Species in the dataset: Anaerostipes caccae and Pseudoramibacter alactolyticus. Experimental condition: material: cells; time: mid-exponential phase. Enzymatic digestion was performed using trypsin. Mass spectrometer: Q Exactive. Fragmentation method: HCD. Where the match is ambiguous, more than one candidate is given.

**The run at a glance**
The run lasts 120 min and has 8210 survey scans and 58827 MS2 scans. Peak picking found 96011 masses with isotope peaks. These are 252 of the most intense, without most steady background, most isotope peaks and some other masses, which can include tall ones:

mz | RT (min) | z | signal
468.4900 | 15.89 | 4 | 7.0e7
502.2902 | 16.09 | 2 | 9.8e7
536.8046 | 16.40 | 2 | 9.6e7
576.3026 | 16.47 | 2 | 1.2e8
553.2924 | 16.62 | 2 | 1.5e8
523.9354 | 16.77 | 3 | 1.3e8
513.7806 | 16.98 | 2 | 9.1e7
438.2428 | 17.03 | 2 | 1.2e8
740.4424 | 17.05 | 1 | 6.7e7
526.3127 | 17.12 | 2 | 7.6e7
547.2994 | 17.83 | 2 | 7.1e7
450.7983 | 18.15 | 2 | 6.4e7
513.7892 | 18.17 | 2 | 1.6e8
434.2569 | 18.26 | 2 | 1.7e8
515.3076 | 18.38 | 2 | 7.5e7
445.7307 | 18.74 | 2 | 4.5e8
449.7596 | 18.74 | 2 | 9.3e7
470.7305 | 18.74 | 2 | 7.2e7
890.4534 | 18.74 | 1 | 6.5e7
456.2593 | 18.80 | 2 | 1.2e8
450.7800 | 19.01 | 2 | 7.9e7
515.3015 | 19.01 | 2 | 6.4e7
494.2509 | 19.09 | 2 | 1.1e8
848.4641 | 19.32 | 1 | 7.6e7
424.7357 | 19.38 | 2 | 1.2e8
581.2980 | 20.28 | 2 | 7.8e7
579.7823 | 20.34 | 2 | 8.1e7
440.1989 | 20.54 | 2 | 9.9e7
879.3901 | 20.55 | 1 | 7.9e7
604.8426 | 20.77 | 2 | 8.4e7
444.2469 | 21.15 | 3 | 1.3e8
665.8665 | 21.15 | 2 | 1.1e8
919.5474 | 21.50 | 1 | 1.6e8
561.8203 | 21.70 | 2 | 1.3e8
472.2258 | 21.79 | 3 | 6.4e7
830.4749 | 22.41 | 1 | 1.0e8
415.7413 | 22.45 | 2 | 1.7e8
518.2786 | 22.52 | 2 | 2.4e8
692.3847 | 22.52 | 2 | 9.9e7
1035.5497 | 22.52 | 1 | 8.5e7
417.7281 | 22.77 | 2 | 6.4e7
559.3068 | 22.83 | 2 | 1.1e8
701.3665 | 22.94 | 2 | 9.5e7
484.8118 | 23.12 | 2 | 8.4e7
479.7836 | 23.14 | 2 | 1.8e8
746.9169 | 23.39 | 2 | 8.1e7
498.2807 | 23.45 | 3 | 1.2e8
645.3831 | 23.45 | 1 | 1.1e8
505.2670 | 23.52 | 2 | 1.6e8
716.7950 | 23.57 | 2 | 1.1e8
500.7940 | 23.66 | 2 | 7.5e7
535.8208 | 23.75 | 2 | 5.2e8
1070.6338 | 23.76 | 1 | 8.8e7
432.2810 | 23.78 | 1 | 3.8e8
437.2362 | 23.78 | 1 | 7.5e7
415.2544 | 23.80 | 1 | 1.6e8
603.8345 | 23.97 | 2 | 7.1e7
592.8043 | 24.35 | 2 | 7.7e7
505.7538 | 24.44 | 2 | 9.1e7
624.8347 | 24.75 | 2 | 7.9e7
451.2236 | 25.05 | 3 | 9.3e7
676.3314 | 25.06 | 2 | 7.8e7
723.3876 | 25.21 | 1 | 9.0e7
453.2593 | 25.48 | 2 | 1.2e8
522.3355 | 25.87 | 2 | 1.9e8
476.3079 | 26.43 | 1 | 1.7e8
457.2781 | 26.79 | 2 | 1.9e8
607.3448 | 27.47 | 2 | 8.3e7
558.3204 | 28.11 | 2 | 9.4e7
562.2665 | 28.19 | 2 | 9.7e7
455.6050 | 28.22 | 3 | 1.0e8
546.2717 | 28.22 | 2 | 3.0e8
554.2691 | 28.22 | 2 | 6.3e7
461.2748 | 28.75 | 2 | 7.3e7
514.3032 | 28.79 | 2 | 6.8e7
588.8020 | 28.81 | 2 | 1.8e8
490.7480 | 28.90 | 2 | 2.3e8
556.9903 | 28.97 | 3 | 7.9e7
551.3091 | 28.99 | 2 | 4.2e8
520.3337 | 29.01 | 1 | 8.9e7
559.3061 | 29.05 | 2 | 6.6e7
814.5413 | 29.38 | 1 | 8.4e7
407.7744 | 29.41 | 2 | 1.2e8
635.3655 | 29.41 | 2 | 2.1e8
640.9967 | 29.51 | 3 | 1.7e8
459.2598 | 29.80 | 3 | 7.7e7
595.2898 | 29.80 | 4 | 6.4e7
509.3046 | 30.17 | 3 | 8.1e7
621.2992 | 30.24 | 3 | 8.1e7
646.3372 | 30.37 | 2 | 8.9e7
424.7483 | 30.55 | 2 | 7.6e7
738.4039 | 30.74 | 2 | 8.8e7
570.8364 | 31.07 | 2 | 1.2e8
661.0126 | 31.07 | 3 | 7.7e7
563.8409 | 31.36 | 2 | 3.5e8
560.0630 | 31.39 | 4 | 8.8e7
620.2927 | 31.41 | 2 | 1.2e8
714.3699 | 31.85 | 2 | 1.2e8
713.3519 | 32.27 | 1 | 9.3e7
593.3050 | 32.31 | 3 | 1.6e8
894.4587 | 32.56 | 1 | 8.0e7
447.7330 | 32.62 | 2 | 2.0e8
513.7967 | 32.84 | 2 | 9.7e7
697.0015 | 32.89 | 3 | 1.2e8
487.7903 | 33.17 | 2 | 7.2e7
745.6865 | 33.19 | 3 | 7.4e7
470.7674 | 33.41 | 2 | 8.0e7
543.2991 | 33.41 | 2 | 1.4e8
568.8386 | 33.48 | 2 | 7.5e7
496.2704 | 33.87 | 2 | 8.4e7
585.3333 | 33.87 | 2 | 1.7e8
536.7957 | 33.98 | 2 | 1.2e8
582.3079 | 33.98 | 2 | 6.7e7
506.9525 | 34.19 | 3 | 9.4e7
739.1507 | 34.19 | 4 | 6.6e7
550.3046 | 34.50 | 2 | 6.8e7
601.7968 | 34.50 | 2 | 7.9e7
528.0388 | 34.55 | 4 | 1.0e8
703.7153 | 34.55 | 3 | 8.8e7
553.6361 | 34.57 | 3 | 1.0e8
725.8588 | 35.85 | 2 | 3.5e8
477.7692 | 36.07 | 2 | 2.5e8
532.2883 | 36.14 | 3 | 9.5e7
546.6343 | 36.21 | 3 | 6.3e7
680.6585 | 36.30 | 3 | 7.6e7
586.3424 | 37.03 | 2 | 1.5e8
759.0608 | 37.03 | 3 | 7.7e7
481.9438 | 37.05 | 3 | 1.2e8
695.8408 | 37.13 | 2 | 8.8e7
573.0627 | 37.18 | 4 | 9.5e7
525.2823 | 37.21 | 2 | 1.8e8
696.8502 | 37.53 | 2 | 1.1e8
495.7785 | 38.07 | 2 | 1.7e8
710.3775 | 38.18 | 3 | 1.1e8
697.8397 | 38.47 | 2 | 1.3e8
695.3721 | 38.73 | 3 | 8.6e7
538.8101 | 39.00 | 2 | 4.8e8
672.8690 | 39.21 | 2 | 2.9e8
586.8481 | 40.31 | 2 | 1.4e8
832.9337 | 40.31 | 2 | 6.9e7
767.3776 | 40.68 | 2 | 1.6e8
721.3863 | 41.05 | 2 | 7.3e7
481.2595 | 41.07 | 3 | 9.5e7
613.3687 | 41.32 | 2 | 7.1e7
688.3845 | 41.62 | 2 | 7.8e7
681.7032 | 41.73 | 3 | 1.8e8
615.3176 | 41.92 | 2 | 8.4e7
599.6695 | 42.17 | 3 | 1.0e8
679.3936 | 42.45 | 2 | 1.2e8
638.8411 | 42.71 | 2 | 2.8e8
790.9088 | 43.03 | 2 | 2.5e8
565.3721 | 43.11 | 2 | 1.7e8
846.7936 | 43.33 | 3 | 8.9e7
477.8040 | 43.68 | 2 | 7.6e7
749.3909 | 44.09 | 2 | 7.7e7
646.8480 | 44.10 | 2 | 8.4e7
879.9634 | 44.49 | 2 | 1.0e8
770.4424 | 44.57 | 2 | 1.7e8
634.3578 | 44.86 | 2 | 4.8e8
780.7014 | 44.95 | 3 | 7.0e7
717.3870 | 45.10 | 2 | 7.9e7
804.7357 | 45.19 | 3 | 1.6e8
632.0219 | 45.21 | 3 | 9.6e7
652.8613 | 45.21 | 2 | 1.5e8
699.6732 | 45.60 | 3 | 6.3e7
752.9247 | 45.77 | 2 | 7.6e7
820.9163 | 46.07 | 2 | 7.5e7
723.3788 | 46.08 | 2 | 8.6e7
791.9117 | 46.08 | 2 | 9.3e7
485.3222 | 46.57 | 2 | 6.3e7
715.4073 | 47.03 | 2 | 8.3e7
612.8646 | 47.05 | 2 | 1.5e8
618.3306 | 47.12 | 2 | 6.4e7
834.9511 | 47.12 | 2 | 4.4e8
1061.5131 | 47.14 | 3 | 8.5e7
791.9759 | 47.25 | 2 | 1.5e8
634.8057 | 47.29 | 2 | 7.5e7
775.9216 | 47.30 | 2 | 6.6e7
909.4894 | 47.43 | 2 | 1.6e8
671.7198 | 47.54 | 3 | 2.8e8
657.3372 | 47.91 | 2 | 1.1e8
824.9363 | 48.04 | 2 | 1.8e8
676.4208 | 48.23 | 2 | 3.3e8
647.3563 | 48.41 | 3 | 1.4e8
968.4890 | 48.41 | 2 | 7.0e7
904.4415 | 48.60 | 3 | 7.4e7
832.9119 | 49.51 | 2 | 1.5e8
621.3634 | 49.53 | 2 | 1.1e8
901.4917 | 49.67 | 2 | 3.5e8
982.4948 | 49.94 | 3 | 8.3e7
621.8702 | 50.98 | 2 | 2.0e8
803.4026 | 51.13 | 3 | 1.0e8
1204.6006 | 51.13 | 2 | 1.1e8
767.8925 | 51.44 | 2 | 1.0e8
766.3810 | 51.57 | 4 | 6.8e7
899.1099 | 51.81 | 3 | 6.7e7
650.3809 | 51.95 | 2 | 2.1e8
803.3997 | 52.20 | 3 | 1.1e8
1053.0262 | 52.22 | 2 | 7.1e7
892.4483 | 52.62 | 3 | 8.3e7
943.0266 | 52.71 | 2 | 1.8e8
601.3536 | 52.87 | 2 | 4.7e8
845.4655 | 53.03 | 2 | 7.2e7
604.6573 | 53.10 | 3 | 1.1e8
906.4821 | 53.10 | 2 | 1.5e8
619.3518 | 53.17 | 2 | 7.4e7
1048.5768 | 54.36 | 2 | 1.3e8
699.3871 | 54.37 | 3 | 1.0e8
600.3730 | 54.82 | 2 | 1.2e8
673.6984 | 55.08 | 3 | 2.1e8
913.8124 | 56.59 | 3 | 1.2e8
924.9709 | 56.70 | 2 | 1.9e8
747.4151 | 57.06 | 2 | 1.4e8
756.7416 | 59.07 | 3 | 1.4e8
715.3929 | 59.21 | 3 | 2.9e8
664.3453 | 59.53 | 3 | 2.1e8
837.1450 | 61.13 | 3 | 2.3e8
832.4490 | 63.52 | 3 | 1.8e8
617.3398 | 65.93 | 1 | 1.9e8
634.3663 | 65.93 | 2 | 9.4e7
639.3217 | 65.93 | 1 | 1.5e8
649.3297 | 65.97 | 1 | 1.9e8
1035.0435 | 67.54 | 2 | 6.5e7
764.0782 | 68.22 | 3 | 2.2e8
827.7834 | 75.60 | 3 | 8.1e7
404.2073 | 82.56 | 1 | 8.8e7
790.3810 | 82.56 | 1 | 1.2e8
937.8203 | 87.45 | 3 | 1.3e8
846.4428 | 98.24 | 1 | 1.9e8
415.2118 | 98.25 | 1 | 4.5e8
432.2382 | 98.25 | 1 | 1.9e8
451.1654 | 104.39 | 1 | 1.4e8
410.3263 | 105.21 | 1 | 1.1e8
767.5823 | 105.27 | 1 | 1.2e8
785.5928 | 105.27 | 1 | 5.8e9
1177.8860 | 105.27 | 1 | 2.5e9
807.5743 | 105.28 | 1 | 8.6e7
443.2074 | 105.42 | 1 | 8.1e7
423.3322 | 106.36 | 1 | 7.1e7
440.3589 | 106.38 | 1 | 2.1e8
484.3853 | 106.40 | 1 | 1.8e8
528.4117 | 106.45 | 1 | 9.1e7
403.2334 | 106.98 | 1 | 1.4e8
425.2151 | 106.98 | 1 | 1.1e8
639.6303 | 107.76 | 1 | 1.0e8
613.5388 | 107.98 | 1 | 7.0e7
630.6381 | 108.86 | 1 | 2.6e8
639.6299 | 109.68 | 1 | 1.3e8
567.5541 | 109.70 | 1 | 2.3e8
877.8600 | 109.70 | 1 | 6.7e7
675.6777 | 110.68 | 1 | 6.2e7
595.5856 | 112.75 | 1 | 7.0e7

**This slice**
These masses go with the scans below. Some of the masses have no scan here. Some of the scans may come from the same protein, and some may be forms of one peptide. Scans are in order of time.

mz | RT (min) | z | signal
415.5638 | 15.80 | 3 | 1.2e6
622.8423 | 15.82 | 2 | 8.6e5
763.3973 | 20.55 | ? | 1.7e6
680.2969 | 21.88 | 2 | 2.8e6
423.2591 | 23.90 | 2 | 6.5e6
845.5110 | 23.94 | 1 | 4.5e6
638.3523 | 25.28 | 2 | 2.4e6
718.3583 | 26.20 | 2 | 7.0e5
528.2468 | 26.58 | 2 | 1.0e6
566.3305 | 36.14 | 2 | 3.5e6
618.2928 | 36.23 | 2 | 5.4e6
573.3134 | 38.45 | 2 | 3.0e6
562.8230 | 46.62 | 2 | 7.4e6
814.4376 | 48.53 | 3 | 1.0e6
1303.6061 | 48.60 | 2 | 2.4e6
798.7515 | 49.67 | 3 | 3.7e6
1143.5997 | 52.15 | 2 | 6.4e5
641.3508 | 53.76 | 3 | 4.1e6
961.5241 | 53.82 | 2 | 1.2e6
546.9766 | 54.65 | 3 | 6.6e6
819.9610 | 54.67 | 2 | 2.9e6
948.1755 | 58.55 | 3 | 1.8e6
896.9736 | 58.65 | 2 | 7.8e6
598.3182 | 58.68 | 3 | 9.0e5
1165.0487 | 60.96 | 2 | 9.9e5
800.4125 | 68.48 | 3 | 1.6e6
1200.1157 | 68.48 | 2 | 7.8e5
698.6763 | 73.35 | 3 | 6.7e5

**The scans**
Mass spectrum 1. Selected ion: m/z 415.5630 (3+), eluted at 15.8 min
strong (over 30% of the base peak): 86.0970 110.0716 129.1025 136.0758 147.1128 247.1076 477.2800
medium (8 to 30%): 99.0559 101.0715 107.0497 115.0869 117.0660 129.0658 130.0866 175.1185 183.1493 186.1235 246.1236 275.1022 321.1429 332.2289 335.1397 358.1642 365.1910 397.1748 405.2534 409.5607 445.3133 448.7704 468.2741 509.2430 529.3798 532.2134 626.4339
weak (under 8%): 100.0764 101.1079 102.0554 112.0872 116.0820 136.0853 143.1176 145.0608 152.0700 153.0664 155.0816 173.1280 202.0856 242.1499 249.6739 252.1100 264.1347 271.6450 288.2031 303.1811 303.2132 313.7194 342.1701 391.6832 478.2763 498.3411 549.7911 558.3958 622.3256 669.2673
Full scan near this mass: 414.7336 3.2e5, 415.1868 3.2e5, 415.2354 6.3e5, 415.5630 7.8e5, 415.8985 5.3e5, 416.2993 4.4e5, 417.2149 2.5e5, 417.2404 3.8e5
Peptide call: QYGSGGHLIGKK [0.99]
Fragment matches: y1-18 at 129.1025; imm. H at 110.0716; imm. L/I at 86.0970; imm. Y at 136.0758; y1 at 147.1128; y10^2 at 477.2800; y1-17 at 130.0866; a1 at 101.0715; b7-18^2 at 335.1397; y8^2 at 405.2534; y3 at 332.2289; internal GS-28 at 117.0660; b6-18 at 532.2134; b2-17 at 275.1022; internal GK at 186.1235; y4 at 445.3133; precursor-18^3 at 409.5607; y9^2 at 448.7704; y10-18^2 at 468.2741; internal GGHL at 365.1910; y5 at 558.3958; b7-18 at 669.2673; b8-18^2 at 391.6832; a2 at 264.1347; internal GGH at 252.1100; imm. K at 101.1079; b11^2 at 549.7911; internal GS at 145.0608

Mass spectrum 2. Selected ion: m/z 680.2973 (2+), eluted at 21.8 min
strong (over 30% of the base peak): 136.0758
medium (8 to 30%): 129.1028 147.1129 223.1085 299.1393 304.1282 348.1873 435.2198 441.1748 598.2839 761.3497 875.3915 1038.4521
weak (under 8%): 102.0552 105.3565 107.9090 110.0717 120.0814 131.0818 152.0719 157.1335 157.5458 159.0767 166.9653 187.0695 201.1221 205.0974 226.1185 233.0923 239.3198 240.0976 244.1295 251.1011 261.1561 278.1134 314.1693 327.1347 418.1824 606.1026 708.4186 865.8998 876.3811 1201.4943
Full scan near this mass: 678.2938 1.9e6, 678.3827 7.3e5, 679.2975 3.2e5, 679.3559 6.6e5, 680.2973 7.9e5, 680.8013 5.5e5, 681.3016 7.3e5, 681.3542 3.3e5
Peptide call: ASYYNYYSSNK [0.99]
Fragment matches: imm. Y at 136.0758; y7 at 875.3915; y8 at 1038.4521; y1-18 at 129.1028; y5 at 598.2839; b3-18 at 304.1282; y6 at 761.3497; y4 at 435.2198; internal YY-28 at 299.1393; internal SY-28 at 223.1085; y3 at 348.1873; y1 at 147.1129; internal YYN at 441.1748; internal YN at 278.1134; a2 at 131.0818; b2 at 159.0767; y2 at 261.1561; internal YY at 327.1347; internal SY at 251.1011; internal SY-18 at 233.0923; y2-17 at 244.1295

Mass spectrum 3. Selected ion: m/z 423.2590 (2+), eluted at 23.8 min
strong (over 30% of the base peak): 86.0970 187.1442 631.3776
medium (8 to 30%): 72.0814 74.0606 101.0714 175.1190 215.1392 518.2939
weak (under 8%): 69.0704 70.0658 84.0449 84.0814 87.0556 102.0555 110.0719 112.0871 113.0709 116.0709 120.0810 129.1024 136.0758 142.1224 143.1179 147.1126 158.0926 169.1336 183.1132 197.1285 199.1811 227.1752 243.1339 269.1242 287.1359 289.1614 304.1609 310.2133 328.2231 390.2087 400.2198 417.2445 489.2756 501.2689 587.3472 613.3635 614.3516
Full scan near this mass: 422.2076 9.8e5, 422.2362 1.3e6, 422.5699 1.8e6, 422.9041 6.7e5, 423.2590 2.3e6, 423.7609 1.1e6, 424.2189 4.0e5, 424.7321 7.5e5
Peptide call: TIITIER [0.99]
Fragment matches: a2 at 187.1442; y5 at 631.3776; imm. L/I at 86.0970; b2 at 215.1392; y4 at 518.2939; y1 at 175.1190; a1 at 74.0606; y3 at 417.2445; imm. E-18 at 84.0449; imm. E at 102.0555; y2-17 at 287.1359; y1-17 at 158.0926; internal II-28 at 199.1811; y3-17 at 400.2198; y5-18 at 613.3635; imm. R-17 at 112.0871; internal IE at 243.1339; y2 at 304.1609; y5-17 at 614.3516; b2-18 at 197.1285; b3-18 at 310.2133; b3 at 328.2231; internal II at 227.1752; y4-17 at 501.2689

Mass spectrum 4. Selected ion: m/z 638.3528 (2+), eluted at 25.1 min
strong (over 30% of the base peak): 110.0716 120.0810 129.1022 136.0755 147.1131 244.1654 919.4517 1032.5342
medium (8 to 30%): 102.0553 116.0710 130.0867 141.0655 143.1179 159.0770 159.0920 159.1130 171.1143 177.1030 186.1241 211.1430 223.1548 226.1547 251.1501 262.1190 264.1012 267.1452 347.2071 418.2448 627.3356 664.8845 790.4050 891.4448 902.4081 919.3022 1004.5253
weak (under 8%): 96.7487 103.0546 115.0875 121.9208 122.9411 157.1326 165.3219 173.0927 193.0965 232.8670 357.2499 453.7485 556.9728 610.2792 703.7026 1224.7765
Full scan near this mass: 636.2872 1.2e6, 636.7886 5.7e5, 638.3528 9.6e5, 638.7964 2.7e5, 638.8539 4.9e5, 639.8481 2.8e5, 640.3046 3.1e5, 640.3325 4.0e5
Peptide call: RIEEVYEIPK [0.99]
Fragment matches: y2 at 244.1654; b7 at 919.4517; y1-18 at 129.1022; b8 at 1032.5342; y1 at 147.1131; imm. Y at 136.0755; imm. E at 102.0553; y2-18 at 226.1547; b6 at 790.4050; y1-17 at 130.0867; internal IP at 211.1430; y3 at 357.2499

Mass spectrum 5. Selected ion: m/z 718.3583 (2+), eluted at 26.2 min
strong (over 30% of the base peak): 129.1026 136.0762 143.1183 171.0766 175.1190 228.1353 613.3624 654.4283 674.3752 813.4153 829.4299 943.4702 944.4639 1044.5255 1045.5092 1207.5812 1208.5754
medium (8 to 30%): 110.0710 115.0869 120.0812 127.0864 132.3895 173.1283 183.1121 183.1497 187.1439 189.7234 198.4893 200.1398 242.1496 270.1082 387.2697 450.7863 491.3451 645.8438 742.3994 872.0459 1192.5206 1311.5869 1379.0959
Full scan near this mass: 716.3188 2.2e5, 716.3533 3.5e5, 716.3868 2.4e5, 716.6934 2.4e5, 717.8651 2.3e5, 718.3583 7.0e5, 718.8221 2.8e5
Peptide call: LNYTN[Deamidated]SEPEVIR [0.98]
Fragment matches: b2 at 228.1353; y5 at 613.3624; y8 at 944.4639; y9 at 1045.5092; imm. Y at 136.0762; y7 at 829.4299; y10 at 1208.5754; y1 at 175.1190; y6 at 742.3994; y3 at 387.2697; a2 at 200.1398

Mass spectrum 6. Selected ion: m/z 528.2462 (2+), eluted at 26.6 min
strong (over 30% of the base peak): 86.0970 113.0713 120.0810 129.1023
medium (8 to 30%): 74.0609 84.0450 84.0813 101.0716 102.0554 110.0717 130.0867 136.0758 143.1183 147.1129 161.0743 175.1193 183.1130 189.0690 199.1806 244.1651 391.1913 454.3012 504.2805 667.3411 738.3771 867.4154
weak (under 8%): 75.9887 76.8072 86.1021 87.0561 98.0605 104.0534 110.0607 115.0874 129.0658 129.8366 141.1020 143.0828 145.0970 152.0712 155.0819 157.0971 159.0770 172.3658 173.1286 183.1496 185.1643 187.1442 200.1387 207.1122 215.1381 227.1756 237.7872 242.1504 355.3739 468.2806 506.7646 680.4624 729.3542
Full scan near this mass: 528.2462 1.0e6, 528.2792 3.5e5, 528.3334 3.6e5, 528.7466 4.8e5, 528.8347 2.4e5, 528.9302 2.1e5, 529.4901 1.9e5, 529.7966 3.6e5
Peptide call: GMEAYLSER [0.99]
Fragment matches: imm. L/I at 86.0970; a2 at 161.0743; y7 at 867.4154; imm. Y at 136.0758; y1 at 175.1193; y6 at 738.3771; y4 at 504.2805; y5 at 667.3411; b2 at 189.0690; y3 at 391.1913; imm. E-18 at 84.0450; imm. E at 102.0554; imm. M at 104.0534

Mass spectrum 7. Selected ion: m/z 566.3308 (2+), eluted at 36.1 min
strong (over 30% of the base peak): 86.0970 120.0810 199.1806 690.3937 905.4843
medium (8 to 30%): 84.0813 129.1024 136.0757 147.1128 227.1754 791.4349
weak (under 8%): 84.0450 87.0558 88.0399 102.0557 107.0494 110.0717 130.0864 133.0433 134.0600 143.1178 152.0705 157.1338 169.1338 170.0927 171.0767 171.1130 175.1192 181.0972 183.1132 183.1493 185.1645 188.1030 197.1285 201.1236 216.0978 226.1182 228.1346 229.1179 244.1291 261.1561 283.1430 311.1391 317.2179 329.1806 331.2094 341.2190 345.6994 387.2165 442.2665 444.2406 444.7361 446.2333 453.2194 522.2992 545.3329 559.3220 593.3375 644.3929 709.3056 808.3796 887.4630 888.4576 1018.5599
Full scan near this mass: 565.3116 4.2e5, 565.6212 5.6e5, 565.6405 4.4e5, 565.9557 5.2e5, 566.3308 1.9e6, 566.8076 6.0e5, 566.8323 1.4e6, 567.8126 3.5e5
Peptide call: ILNTPASFIR [0.99]
Fragment matches: imm. L/I at 86.0970; y6 at 690.3937; imm. F at 120.0810; a2 at 199.1806; y8 at 905.4843; b2 at 227.1754; y7 at 791.4349; y1 at 175.1192; y9 at 1018.5599; internal NT at 216.0978; y8-17 at 888.4576; b3 at 341.2190; internal LN at 228.1346; internal NT-28 at 188.1030; y5 at 593.3375; y6^2 at 345.6994; y8-18 at 887.4630; imm. N at 87.0558; internal LNT at 329.1806; y4 at 522.2992; y8-18^2 at 444.2406; y7-18^2 at 387.2165; b4 at 442.2665; y8-17^2 at 444.7361

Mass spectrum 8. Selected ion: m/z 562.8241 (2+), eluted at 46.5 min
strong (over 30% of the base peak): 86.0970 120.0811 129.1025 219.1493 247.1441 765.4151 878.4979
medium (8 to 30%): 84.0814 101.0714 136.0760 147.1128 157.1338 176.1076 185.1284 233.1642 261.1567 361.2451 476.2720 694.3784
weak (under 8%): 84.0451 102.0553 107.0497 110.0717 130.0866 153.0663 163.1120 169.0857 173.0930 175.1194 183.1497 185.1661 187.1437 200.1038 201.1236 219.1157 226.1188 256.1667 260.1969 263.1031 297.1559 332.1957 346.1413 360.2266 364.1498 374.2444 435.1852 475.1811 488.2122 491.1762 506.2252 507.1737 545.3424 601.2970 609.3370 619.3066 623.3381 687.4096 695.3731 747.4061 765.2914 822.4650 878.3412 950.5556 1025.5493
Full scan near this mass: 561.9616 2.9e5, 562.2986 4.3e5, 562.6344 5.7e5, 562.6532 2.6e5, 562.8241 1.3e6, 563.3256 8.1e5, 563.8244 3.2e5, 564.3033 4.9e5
Peptide call: VFLAAFDTIK [0.99]
Fragment matches: imm. F at 120.0811; imm. L/I at 86.0970; a2 at 219.1493; b2 at 247.1441; y1-18 at 129.1025; y8 at 878.4979; y7 at 765.4151; imm. K-17 at 84.0814; y6 at 694.3784; y1 at 147.1128; y3 at 361.2451; internal LA-28 at 157.1338; y4 at 476.2720; internal LA at 185.1284; y1-17 at 130.0866; y5 at 623.3381; b3 at 360.2266; y2 at 260.1969; internal LAA at 256.1667; internal FLA at 332.1957; internal AFDT at 435.1852; y7-18 at 747.4061; internal FDT at 364.1498; internal FDT-18 at 346.1413; internal FD at 263.1031

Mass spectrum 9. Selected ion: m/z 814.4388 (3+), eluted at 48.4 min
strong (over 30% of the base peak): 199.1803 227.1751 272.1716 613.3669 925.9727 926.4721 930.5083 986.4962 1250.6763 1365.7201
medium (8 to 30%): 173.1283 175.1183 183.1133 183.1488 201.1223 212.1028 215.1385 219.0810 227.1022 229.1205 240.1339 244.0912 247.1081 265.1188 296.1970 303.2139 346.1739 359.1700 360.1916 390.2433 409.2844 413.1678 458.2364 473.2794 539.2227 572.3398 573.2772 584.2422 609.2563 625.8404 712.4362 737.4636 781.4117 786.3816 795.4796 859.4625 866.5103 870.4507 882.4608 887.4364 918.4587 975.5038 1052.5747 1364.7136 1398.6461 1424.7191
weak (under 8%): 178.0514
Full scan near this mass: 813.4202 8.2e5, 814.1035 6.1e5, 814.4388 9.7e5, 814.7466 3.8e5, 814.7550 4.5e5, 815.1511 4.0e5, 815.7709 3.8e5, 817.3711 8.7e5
Peptide call: LLYTVPNFQNPTGLTYSVEKR via the M+1 peak [0.99]
Fragment matches: y16^2 M+1 at 926.4721; y11 at 1250.6763; y16^2 at 925.9727; b2 at 227.1751; y12 M+1 at 1365.7201; b8-18 at 930.5083; a2 at 199.1803; y12 at 1364.7136; internal PNF at 359.1700; y1 at 175.1183; b5-18 at 572.3398; y9 at 1052.5747; y17^2 at 975.5038; y11^2 at 625.8404; y6 at 781.4117; y7 at 882.4608; y2 at 303.2139; b3 at 390.2433; b4-18 at 473.2794; internal VPNF at 458.2364

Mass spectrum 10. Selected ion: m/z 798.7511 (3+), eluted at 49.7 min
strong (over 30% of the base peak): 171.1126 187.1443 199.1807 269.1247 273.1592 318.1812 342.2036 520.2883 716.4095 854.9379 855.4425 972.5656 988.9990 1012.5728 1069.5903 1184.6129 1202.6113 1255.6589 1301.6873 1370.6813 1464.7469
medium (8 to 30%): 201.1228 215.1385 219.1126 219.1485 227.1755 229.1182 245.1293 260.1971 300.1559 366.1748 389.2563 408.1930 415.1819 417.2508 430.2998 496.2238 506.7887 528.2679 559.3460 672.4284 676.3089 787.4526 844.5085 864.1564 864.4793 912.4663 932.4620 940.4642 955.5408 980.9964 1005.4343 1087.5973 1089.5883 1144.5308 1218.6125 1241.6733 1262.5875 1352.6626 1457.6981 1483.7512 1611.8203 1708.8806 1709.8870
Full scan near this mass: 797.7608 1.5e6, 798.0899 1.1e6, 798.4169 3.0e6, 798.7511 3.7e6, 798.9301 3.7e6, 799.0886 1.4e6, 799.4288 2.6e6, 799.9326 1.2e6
Peptide call: VAFVPGNPFYVDDQKPVPTFR via the M+1 peak [0.99]
Fragment matches: b3 at 318.1812; y9-18 at 1069.5903; y17^2 at 988.9990; y6 at 716.4095; y10-18 at 1184.6129; y14^2 M+1 at 855.4425; internal PGN at 269.1247; y4 at 520.2883; y14^2 at 854.9379; b2 at 171.1126; y11 at 1301.6873; y10 at 1202.6113; y12 at 1464.7469; y8 at 972.5656; y14 M+1 at 1709.8870; y9 at 1087.5973; y14 at 1708.8806; internal PGNPFY at 676.3089; a4 at 389.2563; y16^2 at 940.4642; b9-17 at 912.4663; y7 at 844.5085; b4 at 417.2508; y13 at 1611.8203; internal PFY at 408.1930; internal AF at 219.1126; y8-17 at 955.5408; internal PGNP at 366.1748; internal PF at 245.1293

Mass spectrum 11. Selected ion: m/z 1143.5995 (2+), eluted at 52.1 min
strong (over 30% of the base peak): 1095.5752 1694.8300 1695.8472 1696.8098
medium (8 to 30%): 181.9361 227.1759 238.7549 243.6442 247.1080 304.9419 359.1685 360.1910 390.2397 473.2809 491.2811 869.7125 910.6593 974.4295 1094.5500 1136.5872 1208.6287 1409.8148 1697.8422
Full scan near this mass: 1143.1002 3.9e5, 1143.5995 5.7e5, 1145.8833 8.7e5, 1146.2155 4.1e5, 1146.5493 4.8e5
Peptide call: LLYTVPNFQNPTGLTYSVEK via the M+2 peak [0.60]; LLYTVPN[Deamidated]FQNPTGLTYSVEK via the M+1 peak [0.20]; LLYTVPNFQ[Deamidated]NPTGLTYSVEK via the M+1 peak [0.05]
The extra dalton could be deamidation or an isotope peak.
Fragment matches for the leading candidate: y15 M+1 at 1695.8472; y15 at 1694.8300; b4-18 at 473.2809; b3 at 390.2397; y11 at 1208.6287; b2 at 227.1759; b4 at 491.2811

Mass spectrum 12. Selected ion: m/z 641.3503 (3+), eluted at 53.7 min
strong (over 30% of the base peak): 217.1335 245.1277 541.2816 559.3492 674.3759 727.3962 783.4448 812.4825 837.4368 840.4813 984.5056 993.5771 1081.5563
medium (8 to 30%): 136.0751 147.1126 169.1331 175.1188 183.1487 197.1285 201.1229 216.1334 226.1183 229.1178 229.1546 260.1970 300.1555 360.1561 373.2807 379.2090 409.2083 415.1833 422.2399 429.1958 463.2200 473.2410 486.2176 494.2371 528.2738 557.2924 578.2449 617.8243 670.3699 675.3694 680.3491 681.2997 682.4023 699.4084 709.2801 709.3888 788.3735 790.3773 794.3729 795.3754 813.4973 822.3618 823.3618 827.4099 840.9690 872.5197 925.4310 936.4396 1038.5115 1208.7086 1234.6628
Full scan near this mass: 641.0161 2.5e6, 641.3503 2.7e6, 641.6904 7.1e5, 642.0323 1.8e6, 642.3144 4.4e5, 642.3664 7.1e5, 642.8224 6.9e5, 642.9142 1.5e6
Peptide call: KLAEDLGIPFYDGELLK via the M+1 peak [0.99]
Fragment matches: b7 at 727.3962; y7 at 837.4368; y9^2 at 541.2816; b8 at 840.4813; y9 at 1081.5563; y8 at 984.5056; internal PF-28 at 217.1335; y5 at 559.3492; internal PF at 245.1277; y6 at 674.3759; a8 at 812.4825; b5 at 557.2924; y11-17^2 at 617.8243; y2 at 260.1970; internal DL-28 at 201.1229; internal GEL at 300.1555; y1 at 147.1126; imm. Y at 136.0751; internal EDLG at 415.1833; internal DL at 229.1178; b7-18 at 709.3888; internal PFYDGE at 709.2801; b6 at 670.3699; a7 at 699.4084; y3 at 373.2807; internal LAED at 429.1958

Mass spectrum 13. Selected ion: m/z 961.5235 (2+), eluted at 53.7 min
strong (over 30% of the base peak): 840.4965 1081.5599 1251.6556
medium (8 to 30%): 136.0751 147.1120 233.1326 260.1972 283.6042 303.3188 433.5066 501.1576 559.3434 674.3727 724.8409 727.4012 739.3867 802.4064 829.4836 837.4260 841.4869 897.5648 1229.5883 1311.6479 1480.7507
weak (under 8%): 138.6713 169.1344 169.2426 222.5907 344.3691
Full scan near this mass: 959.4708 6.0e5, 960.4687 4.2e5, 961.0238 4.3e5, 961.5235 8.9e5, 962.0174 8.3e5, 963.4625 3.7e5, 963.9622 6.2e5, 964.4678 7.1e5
Peptide call: KLAEDLGIPFYDGELLK via the M+1 peak [0.99]
Fragment matches: y9 at 1081.5599; b8 at 840.4965; y11 at 1251.6556; y5 at 559.3434; b7 at 727.4012; y6 at 674.3727; y7 at 837.4260; imm. Y at 136.0751; y1 at 147.1120; y2 at 260.1972

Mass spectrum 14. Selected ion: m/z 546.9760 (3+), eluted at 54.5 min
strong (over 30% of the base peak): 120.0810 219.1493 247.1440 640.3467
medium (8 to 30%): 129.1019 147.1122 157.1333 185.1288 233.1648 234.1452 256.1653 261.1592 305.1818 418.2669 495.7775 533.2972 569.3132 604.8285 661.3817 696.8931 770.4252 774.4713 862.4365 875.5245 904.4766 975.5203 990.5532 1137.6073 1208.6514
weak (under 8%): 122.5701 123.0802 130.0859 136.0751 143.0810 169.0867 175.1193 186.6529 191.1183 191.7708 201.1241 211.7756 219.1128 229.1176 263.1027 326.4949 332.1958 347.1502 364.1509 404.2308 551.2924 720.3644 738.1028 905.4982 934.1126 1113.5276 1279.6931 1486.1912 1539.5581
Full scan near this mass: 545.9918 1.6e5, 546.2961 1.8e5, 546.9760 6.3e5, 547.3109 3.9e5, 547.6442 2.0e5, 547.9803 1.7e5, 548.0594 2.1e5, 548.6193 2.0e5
Against scan 8, this peptide measures about 514.27 Da heavier. The peaks in common include that scan's b2 and y1. Moved by the same mass: scan 8's y2 to 774.4713 (y7 here), y3 to 875.5245 (y8 here), y4 to 990.5532 (y9 here), y5 to 1137.6073 (y10 here), y6 to 1208.6514 (y11 here).
Peptide call: VFLAAFDTIKDIASK [0.99]
Fragment matches: imm. F at 120.0810; a2 at 219.1493; b2 at 247.1440; y12^2 at 640.3467; y9 at 990.5532; y11^2 at 604.8285; internal LA at 185.1288; y10 at 1137.6073; y6 at 661.3817; y2 at 234.1452; internal FL-28 at 233.1648; y11 at 1208.6514; y10^2 at 569.3132; y13^2 at 696.8931; y4 at 418.2669; internal LA-28 at 157.1333; y7 at 774.4713; internal FL at 261.1592; y5 at 533.2972; y1-18 at 129.1019; y8 at 875.5245; y1 at 147.1122; internal LAA at 256.1653; y14^2 at 770.4252; y3 at 305.1818; y9^2 at 495.7775; internal AA at 143.0810; y1-17 at 130.0859; y12 at 1279.6931; internal FLA at 332.1958; internal AF-28 at 191.1183; internal AF at 219.1128; internal FD at 263.1027; internal FDT at 364.1509; internal DI at 229.1176; y4-17^2 at 201.1241

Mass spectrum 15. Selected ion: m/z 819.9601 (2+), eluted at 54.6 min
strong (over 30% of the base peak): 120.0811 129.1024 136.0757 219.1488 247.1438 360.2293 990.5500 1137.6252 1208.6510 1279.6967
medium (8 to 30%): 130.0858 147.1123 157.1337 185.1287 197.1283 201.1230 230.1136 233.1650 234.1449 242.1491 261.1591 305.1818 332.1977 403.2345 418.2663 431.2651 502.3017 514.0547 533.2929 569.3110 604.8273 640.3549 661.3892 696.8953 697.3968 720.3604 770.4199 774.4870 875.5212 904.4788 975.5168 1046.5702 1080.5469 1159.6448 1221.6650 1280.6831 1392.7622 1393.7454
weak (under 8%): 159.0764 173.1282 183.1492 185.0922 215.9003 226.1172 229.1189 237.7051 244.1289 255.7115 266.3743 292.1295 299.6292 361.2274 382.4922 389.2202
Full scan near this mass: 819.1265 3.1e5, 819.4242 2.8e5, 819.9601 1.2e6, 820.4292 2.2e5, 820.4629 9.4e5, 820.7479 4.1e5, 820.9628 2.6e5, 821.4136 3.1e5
Same neutral mass as scan 14, at another charge and at about the same time. Shared peaks include that scan's y10, y10^2, y11, y11^2, y12, y12^2, y13^2 and y14^2.
Peptide call: VFLAAFDTIKDIASK [0.99]
Fragment matches: b2 at 247.1438; a2 at 219.1488; y12 at 1279.6967; imm. F at 120.0811; y10 at 1137.6252; y11 at 1208.6510; b3 at 360.2293; y9 at 990.5500; y1-18 at 129.1024; b4 at 431.2651; internal FLA at 332.1977; y13 at 1392.7622; y2 at 234.1449; y12^2 at 640.3549; internal DI-28 at 201.1230; y13^2 M+1 at 697.3968; y6 at 661.3892; y8 at 875.5212; y14^2 at 770.4199; y13^2 at 696.8953; y1 at 147.1123; internal FL at 261.1591; internal LA at 185.1287; y5 at 533.2929; b5 at 502.3017; y11^2 at 604.8273; b11 at 1221.6650; y3 at 305.1818; internal FLAA at 403.2345; internal FL-28 at 233.1650; y7 at 774.4870; y10^2 at 569.3110; internal LA-28 at 157.1337; y4 at 418.2663; y1-17 at 130.0858; internal AS at 159.0764; internal DI at 229.1189; internal KD at 244.1289

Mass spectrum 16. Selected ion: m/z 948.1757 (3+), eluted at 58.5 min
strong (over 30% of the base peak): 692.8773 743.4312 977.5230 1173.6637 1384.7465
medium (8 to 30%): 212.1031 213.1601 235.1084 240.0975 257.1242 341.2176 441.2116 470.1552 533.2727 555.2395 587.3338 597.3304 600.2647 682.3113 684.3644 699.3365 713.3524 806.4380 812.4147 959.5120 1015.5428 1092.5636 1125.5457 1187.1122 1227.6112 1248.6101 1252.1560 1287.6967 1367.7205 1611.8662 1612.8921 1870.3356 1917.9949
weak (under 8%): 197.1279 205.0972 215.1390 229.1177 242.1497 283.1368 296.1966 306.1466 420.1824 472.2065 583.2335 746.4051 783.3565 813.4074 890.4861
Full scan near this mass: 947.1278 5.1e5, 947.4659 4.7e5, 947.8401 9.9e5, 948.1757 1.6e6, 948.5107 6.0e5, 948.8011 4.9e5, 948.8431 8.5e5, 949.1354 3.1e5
Peptide call: VIQQDDIISFAGGLPNPVSFPKEELK via the M+1 peak [0.90]
Fragment matches: y12 at 1384.7465; y10 at 1173.6637; y6 at 743.4312; y8 at 977.5230; y12^2 at 692.8773; internal PN at 212.1031; y10^2 at 587.3338; y8-18 at 959.5120; y15 at 1611.8662; y12-17^2 at 684.3644; y22^2 at 1187.1122; b6 at 699.3365; b2 at 213.1601; y19^2 at 1015.5428; y11 at 1287.6967; b7 at 812.4147; y12-17 at 1367.7205; internal SF at 235.1084; internal QQ at 257.1242; y15^2 at 806.4380; b3 at 341.2176; b6-17 at 682.3113; y7 at 890.4861; internal IQ at 242.1497; internal SFA at 306.1466; internal QDDI at 472.2065; internal DI at 229.1177; internal PV at 197.1279

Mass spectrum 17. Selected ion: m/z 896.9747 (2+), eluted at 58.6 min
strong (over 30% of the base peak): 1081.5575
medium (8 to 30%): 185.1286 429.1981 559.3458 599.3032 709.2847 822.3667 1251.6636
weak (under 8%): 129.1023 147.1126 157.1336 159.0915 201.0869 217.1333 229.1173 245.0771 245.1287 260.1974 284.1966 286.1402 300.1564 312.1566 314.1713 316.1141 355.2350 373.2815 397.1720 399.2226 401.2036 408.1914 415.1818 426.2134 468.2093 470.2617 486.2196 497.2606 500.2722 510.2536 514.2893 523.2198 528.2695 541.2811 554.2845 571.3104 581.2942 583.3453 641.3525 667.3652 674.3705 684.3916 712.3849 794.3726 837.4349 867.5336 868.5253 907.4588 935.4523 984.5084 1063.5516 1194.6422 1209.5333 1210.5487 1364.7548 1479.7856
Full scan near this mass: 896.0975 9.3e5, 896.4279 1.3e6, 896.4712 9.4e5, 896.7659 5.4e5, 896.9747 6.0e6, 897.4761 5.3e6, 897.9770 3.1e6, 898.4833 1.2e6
Peptide call: LAEDLGIPFYDGELLK [0.99]
Fragment matches: y9 at 1081.5575; y11 at 1251.6636; b6 at 599.3032; y5 at 559.3458; internal PFYDGE at 709.2847; b4 at 429.1981; b2 at 185.1286; internal AED at 316.1141; internal DLG at 286.1402; y10 at 1194.6422; internal PFYD at 523.2198; a6 at 571.3104; y7 at 837.4349; a2 at 157.1336; internal LGI at 284.1966; internal DLGI at 399.2226; y6 at 674.3705; b6-18 at 581.2942; internal EDLG at 415.1818; y12 at 1364.7548; y9-18 at 1063.5516; b7 at 712.3849; y8 at 984.5084; a7 at 684.3916; y13 at 1479.7856; internal PF at 245.1287; internal GEL at 300.1564; y1-18 at 129.1023; internal ED at 245.0771; internal PFY at 408.1914; internal AE at 201.0869; a4 at 401.2036; y1 at 147.1126; internal DL at 229.1173; y2 at 260.1974; b3 at 314.1713; internal PF-28 at 217.1333; y3 at 373.2815; y9^2 at 541.2811

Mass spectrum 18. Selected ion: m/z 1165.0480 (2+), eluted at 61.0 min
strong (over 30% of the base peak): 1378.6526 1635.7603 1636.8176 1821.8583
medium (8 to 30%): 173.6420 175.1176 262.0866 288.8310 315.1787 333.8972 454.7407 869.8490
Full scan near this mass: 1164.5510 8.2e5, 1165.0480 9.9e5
Peptide call: GGM[Oxidation]FVWGSLPEGESSLELFDR [0.90]
Fragment matches: y12 at 1378.6526; y15 at 1635.7603; y16 at 1821.8583; b3 at 262.0866; y1 at 175.1176

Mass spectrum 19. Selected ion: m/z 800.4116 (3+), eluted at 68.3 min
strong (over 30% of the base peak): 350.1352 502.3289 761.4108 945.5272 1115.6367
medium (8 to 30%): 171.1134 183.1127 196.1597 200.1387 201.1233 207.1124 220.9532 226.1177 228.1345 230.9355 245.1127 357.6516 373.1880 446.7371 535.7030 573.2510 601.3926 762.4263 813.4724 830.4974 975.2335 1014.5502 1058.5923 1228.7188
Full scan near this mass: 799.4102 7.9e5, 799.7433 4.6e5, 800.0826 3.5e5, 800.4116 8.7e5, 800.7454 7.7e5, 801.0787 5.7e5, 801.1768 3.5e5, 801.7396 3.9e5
Peptide call: AYDFC[Carbamidomethyl]INSSLLGIDQTVELIK [0.90]
Fragment matches: y10 at 1115.6367; y8 at 945.5272; y4 at 502.3289; b3 at 350.1352; y7 at 830.4974; a2 at 207.1124; y11 at 1228.7188; internal SL at 201.1233; y5 at 601.3926; y7-17 at 813.4724; internal IN at 228.1345; internal IN-28 at 200.1387; internal LG at 171.1134; internal SL-18 at 183.1127

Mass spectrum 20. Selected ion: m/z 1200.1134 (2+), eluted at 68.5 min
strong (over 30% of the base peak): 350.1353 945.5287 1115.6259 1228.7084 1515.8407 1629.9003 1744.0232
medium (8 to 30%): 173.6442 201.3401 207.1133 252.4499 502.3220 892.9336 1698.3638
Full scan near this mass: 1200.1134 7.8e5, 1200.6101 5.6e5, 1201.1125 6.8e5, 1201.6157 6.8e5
Same neutral mass as scan 19, at another charge and at about the same time. The peaks in common include scan 19's b3, y4, y8, y10 and y11.
Peptide call: AYDFC[Carbamidomethyl]INSSLLGIDQTVELIK [0.90]
Fragment matches: y10 at 1115.6259; y15 at 1629.9003; y8 at 945.5287; y11 at 1228.7084; b3 at 350.1353; y14 at 1515.8407; y4 at 502.3220; a2 at 207.1133

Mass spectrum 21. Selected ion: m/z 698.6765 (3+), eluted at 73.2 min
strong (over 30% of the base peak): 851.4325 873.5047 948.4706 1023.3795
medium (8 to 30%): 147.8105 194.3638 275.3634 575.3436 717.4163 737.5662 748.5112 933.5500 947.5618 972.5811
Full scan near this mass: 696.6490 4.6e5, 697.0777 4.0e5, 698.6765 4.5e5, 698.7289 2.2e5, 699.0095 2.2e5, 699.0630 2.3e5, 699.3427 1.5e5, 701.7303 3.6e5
Peptide call: M[Oxidation]EAM[Oxidation]ENIGDVVGVIEALSGK [0.60]; something unlisted [0.40]
Fragment matches: y9 at 873.5047; b9 at 1023.3795; y10 at 972.5811; y7 at 717.4163

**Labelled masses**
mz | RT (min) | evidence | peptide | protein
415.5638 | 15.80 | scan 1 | QYGSGGHLIGKK | Cytidylate kinase (B0MD19)
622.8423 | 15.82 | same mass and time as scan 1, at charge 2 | QYGSGGHLIGKK | Cytidylate kinase (B0MD19)
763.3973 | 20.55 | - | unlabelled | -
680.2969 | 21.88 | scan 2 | ASYYNYYSSNK | Cytidylate kinase (B0MD19)
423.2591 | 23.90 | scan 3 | TIITIER | Cytidylate kinase (B0MD19)
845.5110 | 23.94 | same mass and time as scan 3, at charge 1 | TIITIER | Cytidylate kinase (B0MD19)
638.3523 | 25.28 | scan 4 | RIEEVYEIPK | Cytidylate kinase (B0MD19)
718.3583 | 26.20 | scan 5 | LNYTN[Deamidated]SEPEVIR | Aminotransferase, class I/II (B0M9M0)
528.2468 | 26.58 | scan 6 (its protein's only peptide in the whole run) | GMEAYLSER | queC (rests on one peptide)
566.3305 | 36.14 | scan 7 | ILNTPASFIR | Aminotransferase, class I/II (B0M9M0)
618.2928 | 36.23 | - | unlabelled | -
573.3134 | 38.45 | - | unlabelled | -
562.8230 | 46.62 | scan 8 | VFLAAFDTIK | Cytidylate kinase (B0MD19)
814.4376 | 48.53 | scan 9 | LLYTVPNFQNPTGLTYSVEKR via the M+1 peak | Aminotransferase, class I/II (B0M9M0)
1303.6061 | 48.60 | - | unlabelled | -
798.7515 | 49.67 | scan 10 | VAFVPGNPFYVDDQKPVPTFR via the M+1 peak | Aminotransferase, class I/II (B0M9M0)
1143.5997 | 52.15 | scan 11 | LLYTVPNFQNPTGLTYSVEK via the M+2 peak (uncertain) | Aminotransferase, class I/II (B0M9M0)
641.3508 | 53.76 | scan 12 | KLAEDLGIPFYDGELLK via the M+1 peak | Cytidylate kinase (B0MD19)
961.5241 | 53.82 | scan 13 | KLAEDLGIPFYDGELLK via the M+1 peak | Cytidylate kinase (B0MD19)
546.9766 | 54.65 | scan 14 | VFLAAFDTIKDIASK | Cytidylate kinase (B0MD19)
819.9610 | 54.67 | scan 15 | VFLAAFDTIKDIASK | Cytidylate kinase (B0MD19)
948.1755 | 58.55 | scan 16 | VIQQDDIISFAGGLPNPVSFPKEELK via the M+1 peak | Aminotransferase, class I/II (B0M9M0)
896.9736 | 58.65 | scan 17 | LAEDLGIPFYDGELLK | Cytidylate kinase (B0MD19)
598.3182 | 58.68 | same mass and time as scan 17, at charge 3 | LAEDLGIPFYDGELLK | Cytidylate kinase (B0MD19)
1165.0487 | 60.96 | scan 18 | GGM[Oxidation]FVWGSLPEGESSLELFDR | Aminotransferase, class I/II (B0M9M0)
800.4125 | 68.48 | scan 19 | AYDFC[Carbamidomethyl]INSSLLGIDQTVELIK | Cytidylate kinase (B0MD19)
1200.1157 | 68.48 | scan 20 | AYDFC[Carbamidomethyl]INSSLLGIDQTVELIK | Cytidylate kinase (B0MD19)
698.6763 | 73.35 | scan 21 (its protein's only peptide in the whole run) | M[Oxidation]EAM[Oxidation]ENIGDVVGVIEALSGK (uncertain) | acpP, if the peptide is right (rests on one peptide)

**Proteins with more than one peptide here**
- Scans 1, 2, 3, 4, 8, 12, 13, 14, 15, 17, 19 and 20: 9 peptides of Cytidylate kinase (ANACAC_01462, B0MD19, Anaerostipes caccae). These scans cover residues 24-58, 108-122, 157-166, 181-191 and 197-217 of its 225 residues.
- Scans 5, 7, 9, 10, 11, 16 and 18: 7 peptides of Aminotransferase, class I/II (ANACAC_00242, B0M9M0, Anaerostipes caccae). These scans cover residues 8-17, 22-47, 165-185, 321-341 and 347-379 of its 392 residues.